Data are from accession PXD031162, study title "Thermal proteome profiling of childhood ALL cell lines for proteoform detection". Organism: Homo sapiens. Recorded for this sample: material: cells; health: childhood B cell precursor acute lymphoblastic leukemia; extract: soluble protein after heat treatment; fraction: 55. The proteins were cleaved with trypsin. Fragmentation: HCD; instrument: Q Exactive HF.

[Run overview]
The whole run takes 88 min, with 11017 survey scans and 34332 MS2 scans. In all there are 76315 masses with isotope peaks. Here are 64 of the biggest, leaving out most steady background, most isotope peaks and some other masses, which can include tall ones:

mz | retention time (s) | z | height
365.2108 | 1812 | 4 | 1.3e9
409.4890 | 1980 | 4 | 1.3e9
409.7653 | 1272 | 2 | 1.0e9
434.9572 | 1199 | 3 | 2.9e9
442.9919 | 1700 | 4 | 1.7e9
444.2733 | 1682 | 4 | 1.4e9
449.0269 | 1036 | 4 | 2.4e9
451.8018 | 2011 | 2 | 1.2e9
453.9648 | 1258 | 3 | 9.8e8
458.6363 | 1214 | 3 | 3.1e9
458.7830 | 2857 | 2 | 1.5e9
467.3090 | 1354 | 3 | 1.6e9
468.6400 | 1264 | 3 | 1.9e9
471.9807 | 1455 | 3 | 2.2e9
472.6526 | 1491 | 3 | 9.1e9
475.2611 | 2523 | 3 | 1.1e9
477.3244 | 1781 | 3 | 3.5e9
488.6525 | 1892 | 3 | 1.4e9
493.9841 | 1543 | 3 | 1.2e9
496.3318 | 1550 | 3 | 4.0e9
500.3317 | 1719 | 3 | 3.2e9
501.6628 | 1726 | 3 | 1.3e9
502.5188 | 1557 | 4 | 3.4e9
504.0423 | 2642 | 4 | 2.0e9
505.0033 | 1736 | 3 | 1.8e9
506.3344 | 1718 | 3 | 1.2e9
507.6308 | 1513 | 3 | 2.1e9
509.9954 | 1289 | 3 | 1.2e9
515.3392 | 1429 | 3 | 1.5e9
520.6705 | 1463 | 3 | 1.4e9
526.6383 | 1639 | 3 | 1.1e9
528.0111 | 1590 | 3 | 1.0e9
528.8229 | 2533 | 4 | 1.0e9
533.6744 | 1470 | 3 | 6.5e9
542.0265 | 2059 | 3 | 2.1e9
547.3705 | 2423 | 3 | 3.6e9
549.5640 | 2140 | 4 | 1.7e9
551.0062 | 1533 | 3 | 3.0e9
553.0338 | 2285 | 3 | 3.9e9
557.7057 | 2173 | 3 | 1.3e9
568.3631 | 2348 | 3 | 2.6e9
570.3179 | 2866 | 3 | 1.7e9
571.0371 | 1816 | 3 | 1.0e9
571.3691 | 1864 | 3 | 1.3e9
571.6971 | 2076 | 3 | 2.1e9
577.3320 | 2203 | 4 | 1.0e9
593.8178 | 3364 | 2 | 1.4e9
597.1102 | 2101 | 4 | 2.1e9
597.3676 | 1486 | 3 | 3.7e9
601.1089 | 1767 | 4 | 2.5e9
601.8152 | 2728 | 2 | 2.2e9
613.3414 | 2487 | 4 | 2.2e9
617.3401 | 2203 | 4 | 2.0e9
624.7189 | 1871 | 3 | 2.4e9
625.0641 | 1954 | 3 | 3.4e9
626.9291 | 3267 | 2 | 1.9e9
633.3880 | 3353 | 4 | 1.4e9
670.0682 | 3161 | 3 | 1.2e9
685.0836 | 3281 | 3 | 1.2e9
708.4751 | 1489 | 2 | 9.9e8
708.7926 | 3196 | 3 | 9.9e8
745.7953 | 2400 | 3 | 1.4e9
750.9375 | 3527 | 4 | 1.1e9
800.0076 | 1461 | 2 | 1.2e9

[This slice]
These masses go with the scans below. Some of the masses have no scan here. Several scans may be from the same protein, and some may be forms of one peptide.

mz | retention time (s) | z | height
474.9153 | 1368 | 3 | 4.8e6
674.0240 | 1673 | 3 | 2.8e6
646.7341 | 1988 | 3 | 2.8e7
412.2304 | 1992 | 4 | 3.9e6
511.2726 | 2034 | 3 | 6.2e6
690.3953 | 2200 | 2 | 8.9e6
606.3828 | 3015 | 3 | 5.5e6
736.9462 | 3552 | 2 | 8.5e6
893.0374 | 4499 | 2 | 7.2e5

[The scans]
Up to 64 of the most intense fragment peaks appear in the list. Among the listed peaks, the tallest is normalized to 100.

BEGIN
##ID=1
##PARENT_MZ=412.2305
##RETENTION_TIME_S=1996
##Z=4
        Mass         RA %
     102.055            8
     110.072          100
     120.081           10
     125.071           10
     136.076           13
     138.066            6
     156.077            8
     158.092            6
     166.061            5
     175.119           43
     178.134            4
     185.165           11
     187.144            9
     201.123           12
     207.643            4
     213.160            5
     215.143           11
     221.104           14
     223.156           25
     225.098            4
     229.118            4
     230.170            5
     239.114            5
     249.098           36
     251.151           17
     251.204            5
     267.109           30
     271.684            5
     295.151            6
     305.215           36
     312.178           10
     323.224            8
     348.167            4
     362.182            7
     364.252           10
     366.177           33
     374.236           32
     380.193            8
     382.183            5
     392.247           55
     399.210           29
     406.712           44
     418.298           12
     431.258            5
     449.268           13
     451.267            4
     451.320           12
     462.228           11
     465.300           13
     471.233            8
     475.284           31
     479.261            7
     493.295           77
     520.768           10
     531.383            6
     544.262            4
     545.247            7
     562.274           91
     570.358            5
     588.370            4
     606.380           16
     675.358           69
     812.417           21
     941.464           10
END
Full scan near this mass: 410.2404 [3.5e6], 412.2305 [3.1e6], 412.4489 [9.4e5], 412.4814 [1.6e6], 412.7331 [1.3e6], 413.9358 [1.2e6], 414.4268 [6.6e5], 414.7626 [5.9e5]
Peptide: (tmtpro)-STLVEHIYSHR 99%
From: Zinc finger protein 747 (ZNF747, Q9BV97)
Peak labels: 110.072 (H immonium), 562.274 (y4), 493.295 (b2), 675.358 (y5), 392.247 (b1), 406.712 (y6++), 175.119 (y1), 305.215 (cleaved tag), 249.098 (EH-H2O internal), 366.177 (VEH internal), 475.284 (b2-H2O), 267.109 (EH internal), 399.210 (y3), 223.156 (HI-CO internal), 812.417 (y6), 251.151 (HI internal), 606.380 (b3), 465.300 (a2), 136.076 (Y immonium), 201.123 (VE-CO internal), 185.165 (LV-CO internal), 462.228 (y7-H2O++), 364.252 (a1), 312.178 (y2), 941.464 (y7), 520.768 (y8++), 380.193 (EHI internal), 471.233 (y7++), 102.055 (E immonium), 545.247 (y4-NH3), 479.261 (LVEH internal), 362.182 (EHI-H2O internal), 295.151 (y2-NH3), 158.092 (y1-NH3), 239.114 (EH-CO internal), 213.160 (LV internal), 382.183 (y3-NH3), 544.262 (y4-H2O), 588.370 (b3-H2O), 225.098 (SH internal), 348.167 (VEH-H2O internal), 229.118 (VE internal)

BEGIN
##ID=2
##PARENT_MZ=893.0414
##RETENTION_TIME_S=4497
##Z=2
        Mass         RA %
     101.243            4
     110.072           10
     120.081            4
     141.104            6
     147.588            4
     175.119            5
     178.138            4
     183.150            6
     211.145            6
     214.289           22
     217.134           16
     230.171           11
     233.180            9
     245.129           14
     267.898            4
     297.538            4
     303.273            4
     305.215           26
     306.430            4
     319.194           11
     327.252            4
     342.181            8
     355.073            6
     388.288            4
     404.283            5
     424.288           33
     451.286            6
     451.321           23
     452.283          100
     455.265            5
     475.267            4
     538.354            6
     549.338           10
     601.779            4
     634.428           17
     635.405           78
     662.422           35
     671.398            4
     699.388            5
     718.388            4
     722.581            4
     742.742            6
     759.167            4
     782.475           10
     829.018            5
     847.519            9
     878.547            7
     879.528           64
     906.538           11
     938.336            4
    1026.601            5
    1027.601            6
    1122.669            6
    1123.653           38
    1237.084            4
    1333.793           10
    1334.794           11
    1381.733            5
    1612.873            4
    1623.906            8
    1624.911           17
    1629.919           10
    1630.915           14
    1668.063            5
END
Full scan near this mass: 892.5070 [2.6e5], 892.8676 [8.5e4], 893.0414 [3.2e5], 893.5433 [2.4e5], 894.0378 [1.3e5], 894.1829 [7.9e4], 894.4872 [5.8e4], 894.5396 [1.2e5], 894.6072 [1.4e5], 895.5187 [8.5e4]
Peptide: (tmtpro)-FPLPFPFPSK(tmtpro) 90%
From: Integrator complex subunit 14 (INTS14, Q96SY0)
Peak labels: 452.283 (b1), 635.405 (y3), 879.528 (y5), 1123.653 (y7), 662.422 (b3), 424.288 (a1), 305.215 (cleaved tag), 451.321 (y1), 634.428 (a3), 217.134 (PF-CO internal), 245.129 (PF internal), 1334.794 (y9 isotope), 906.538 (b5), 782.475 (y4), 1333.793 (y9), 549.338 (b2), 342.181 (PFP internal), 878.547 (a5), 1027.601 (y6 isotope), 183.150 (PL-CO internal), 211.145 (PL internal), 538.354 (y2), 1026.601 (y6), 455.265 (PLPF internal), 699.388 (PLPFPF internal), 120.081 (F immonium)

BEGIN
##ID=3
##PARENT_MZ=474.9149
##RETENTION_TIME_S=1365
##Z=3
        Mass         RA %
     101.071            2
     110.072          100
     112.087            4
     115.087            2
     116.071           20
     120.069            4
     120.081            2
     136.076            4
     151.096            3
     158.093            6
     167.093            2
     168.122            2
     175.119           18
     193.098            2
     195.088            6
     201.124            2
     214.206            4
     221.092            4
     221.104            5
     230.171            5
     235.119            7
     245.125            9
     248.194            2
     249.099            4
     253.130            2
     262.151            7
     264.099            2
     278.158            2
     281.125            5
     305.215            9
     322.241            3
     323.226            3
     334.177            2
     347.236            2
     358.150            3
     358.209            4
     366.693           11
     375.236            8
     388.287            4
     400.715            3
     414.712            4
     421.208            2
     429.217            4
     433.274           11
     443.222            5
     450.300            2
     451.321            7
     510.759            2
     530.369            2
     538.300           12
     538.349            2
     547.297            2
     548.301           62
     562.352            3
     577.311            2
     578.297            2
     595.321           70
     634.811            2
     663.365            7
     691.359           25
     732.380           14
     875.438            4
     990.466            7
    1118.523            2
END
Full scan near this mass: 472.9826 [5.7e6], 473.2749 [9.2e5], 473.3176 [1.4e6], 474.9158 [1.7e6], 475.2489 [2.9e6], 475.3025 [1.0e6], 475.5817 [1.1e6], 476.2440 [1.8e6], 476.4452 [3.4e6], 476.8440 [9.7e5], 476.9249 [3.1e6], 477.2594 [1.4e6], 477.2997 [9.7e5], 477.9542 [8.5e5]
Peptide: (tmtpro)-QDE(me)HGYISR 90%
From: Heat shock protein beta-1 (HSPB1, P04792)
Peak labels: 110.072 (H immonium), 595.321 (y5), 548.301 (b2), 691.359 (b3), 175.119 (y1), 732.380 (y6), 538.300 (y4), 366.693 (y6++), 433.274 (b1), 305.215 (cleaved tag), 245.125 (y2-NH3), 375.236 (y3), 663.365 (a3), 990.466 (y8), 262.151 (y2), 195.088 (HG internal), 158.093 (y1-NH3), 281.125 (E(me)H internal), 443.222 (b5++), 875.438 (y7), 136.076 (Y immonium), 112.087 (R-NH3 immonium), 429.217 (y7-H2O++), 358.209 (y3-NH3), 414.712 (b4++), 221.092 (GY internal), 358.150 (HGY internal), 577.311 (y5-H2O), 193.098 (GY-CO internal), 421.208 (GYIS internal), 101.071 (Q immonium), 578.297 (y5-NH3), 253.130 (E(me)H-CO internal), 201.124 (IS internal), 334.177 (GYI internal), 167.093 (HG-CO internal)

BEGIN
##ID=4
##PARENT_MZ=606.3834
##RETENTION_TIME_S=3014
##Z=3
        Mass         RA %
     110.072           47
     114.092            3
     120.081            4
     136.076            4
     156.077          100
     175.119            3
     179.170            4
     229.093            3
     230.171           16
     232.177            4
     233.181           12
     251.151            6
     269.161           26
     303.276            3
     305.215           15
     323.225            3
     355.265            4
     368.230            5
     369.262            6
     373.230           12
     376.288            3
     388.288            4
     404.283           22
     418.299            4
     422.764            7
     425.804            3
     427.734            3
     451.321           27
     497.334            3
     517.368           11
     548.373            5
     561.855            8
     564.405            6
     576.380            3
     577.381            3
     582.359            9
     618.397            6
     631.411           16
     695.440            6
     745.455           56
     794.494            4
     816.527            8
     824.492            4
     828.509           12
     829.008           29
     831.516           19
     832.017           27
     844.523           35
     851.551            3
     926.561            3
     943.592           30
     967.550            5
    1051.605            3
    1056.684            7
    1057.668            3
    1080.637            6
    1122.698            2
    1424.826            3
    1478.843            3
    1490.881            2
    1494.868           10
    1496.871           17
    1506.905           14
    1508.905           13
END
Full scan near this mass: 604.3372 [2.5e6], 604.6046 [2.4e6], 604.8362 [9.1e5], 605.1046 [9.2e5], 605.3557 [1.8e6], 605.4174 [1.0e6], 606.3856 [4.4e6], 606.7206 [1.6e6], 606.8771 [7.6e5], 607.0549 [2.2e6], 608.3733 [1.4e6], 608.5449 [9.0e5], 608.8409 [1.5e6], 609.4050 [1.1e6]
Peptide: (tmtpro)-K(tmtpro)LE(me)ELMK(tmtpro) 40%
From: Heat shock protein 105 kDa (HSPH1, Q92598) (or a close relative), if the peptide is right
Peak labels: 451.321 (y1), 305.215 (cleaved tag), 582.359 (y2), 561.855 (b4++), 1080.637 (y6), 618.397 (b5++), 695.440 (y3), 369.262 (b1++), 967.550 (y5), 824.492 (y4), 497.334 (b3++), 425.804 (b2++), 1122.698 (b4)

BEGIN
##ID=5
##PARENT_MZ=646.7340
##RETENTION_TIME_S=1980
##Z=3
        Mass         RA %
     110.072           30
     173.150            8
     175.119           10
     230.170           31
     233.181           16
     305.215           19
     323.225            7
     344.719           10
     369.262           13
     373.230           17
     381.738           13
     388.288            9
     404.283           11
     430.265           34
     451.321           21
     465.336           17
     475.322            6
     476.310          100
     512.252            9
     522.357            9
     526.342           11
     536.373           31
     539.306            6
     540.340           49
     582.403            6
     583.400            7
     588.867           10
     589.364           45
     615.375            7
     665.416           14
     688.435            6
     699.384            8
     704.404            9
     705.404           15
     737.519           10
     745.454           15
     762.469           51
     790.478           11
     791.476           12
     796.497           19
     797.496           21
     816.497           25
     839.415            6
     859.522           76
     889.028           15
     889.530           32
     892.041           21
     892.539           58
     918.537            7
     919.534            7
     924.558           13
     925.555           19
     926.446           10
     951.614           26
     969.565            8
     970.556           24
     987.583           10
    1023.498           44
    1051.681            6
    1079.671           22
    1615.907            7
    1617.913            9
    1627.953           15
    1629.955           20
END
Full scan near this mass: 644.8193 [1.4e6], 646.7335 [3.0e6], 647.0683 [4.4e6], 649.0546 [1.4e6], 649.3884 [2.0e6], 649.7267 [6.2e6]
Peptide: (tmtpro)-K(tmtpro)VDQPPE(me)AK(tmtpro) 85%
From: Heat shock protein 105 kDa (HSPH1, Q92598)
Peak labels: 476.310 (b3++), 859.522 (y5), 762.469 (y4), 540.340 (b4++), 430.265 (y5++), 951.614 (b3), 970.556 (y6-NH3), 1079.671 (b4), 451.321 (y1), 305.215 (cleaved tag), 665.416 (y3), 369.262 (b1++), 381.738 (y4++), 737.519 (b1), 987.583 (y6), 588.867 (b5++), 522.357 (y2), 969.565 (y6-H2O), 1051.681 (a4)

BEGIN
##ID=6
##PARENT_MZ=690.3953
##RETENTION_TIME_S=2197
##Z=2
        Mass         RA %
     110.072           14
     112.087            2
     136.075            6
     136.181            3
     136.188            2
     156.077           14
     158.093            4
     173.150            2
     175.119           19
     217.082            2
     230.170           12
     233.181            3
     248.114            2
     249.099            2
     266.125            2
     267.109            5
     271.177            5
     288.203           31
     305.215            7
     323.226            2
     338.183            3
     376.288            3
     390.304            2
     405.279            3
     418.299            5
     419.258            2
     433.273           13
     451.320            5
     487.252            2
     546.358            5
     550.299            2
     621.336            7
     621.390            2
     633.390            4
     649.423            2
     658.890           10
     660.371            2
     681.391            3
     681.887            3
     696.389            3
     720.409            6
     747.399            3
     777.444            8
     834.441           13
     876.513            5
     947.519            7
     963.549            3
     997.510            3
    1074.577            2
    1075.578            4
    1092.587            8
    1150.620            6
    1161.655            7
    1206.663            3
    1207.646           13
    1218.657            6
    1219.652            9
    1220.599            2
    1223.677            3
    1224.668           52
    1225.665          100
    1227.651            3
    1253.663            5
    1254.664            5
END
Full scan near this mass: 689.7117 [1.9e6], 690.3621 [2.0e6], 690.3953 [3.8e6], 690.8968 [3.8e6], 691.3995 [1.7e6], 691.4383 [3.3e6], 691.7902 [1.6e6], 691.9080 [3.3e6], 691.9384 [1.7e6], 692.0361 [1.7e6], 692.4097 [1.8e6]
Peptide: (tmtpro)-QLSSGVSEIR 99%
From: Heat shock protein beta-1 (HSPB1, P04792)
Peak labels: 288.203 (y2), 175.119 (y1), 433.273 (b1), 1092.587 (b8), 777.444 (b5), 947.519 (y9), 305.215 (cleaved tag), 876.513 (b6), 546.358 (b2), 271.177 (y2-NH3), 633.390 (b3), 158.093 (y1-NH3), 405.279 (a1), 681.887 (precursor-NH3++), 747.399 (y7), 963.549 (b7), 681.391 (precursor-H2O++), 660.371 (y6), 1074.577 (b8-H2O), 112.087 (R-NH3 immonium), 487.252 (y4-NH3)

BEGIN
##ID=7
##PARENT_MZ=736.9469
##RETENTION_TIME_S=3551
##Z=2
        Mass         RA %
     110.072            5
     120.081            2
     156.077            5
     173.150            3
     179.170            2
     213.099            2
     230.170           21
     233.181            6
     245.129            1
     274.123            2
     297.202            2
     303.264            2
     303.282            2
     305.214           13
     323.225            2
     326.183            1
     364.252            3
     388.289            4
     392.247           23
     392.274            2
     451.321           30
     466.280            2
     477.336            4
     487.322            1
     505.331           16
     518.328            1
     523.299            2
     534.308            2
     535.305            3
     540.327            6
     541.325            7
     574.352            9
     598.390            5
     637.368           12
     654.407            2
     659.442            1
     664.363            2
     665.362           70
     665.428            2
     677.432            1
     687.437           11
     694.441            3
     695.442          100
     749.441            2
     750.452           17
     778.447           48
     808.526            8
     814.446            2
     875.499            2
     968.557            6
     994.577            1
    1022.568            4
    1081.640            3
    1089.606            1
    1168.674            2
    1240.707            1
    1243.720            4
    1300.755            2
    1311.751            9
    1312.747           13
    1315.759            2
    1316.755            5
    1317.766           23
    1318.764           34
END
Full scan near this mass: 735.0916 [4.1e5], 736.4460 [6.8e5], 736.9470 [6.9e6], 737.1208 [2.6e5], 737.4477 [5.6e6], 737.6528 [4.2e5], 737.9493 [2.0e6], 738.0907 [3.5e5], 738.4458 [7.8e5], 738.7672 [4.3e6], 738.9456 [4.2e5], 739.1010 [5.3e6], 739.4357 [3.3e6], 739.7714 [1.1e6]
Peptide: (tmtpro)-SLC(cam)IPFK(tmtpro) 99%
From: Bifunctional glutamate/proline--tRNA ligase (EPRS1, P07814)
Peak labels: 695.442 (y3), 665.362 (b3), 778.447 (b4), 451.321 (y1), 392.247 (b1), 750.452 (a4), 505.331 (b2), 305.214 (cleaved tag), 637.368 (a3), 808.526 (y4), 541.325 (y6++), 968.557 (y5), 598.390 (y2), 1022.568 (b6), 477.336 (a2), 1081.640 (y6), 364.252 (a1), 274.123 (LC(cam) internal), 120.081 (F immonium), 875.499 (b5), 994.577 (a6), 677.432 (y3-H2O), 487.322 (b2-H2O), 245.129 (PF internal)

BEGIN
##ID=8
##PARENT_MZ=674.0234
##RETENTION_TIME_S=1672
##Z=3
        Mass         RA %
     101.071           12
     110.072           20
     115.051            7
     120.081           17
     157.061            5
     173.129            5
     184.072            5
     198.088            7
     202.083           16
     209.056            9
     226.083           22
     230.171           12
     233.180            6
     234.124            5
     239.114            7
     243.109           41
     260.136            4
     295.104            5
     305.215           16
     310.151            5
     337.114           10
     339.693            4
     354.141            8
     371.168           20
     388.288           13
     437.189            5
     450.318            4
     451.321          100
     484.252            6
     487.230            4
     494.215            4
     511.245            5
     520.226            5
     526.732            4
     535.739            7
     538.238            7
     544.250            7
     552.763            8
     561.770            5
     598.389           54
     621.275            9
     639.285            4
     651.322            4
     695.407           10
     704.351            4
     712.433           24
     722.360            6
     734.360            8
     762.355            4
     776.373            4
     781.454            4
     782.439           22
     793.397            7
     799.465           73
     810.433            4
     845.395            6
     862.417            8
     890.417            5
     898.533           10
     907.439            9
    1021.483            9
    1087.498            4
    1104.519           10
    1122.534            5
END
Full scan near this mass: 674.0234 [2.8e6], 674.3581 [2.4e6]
Peptide: NQQITHANNTVSNFK(tmtpro) 99%
From: Heat shock protein 105 kDa (HSPH1, Q92598)
Peak labels: 451.321 (y1), 799.465 (y4), 598.389 (y2), 243.109 (b2), 712.433 (y3), 226.083 (b2-NH3), 782.439 (y4-NH3), 371.168 (b3), 110.072 (H immonium), 120.081 (F immonium), 202.083 (SN internal), 305.215 (cleaved tag), 101.071 (Q immonium), 898.533 (y5), 695.407 (y3-NH3), 1104.519 (b10-H2O), 907.439 (b8), 1021.483 (b9), 354.141 (b3-NH3), 552.763 (b10-H2O++), 239.114 (TH internal), 793.397 (b7), 722.360 (b6), 484.252 (b4), 184.072 (SN-H2O internal), 561.770 (b10++), 890.417 (b8-NH3), 1122.534 (b10), 310.151 (THA internal), 437.189 (HANN internal), 511.245 (b9++), 704.351 (b6-H2O), 781.454 (y4-H2O), 776.373 (b7-NH3)

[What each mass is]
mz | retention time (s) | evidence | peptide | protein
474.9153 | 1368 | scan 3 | (tmtpro)-QDE(me)HGYISR | HSPB1
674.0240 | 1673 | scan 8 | NQQITHANNTVSNFK(tmtpro) | HSPH1
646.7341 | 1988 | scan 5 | (tmtpro)-K(tmtpro)VDQPPE(me)AK(tmtpro) | HSPH1
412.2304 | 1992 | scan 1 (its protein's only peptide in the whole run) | (tmtpro)-STLVEHIYSHR | ZNF747 (rests on one peptide)
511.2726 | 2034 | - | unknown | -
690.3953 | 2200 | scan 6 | (tmtpro)-QLSSGVSEIR | HSPB1
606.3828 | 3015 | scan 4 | (tmtpro)-K(tmtpro)LE(me)ELMK(tmtpro) (only a guess) | HSPH1 (or a close relative), if the peptide is right
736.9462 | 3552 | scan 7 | (tmtpro)-SLC(cam)IPFK(tmtpro) | EPRS1
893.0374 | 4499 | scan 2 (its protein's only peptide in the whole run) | (tmtpro)-FPLPFPFPSK(tmtpro) | INTS14 (rests on one peptide)

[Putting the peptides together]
- Scans 3 and 6: 2 peptides of Heat shock protein beta-1 (HSPB1, P04792). These scans cover residues 80-89 and 128-136 of its 205 residues.
- Scans 5 and 8: 2 peptides of Heat shock protein 105 kDa (HSPH1, Q92598). These scans cover residues 54-68 and 577-585 of its 858 residues. Scan 4 may belong here too.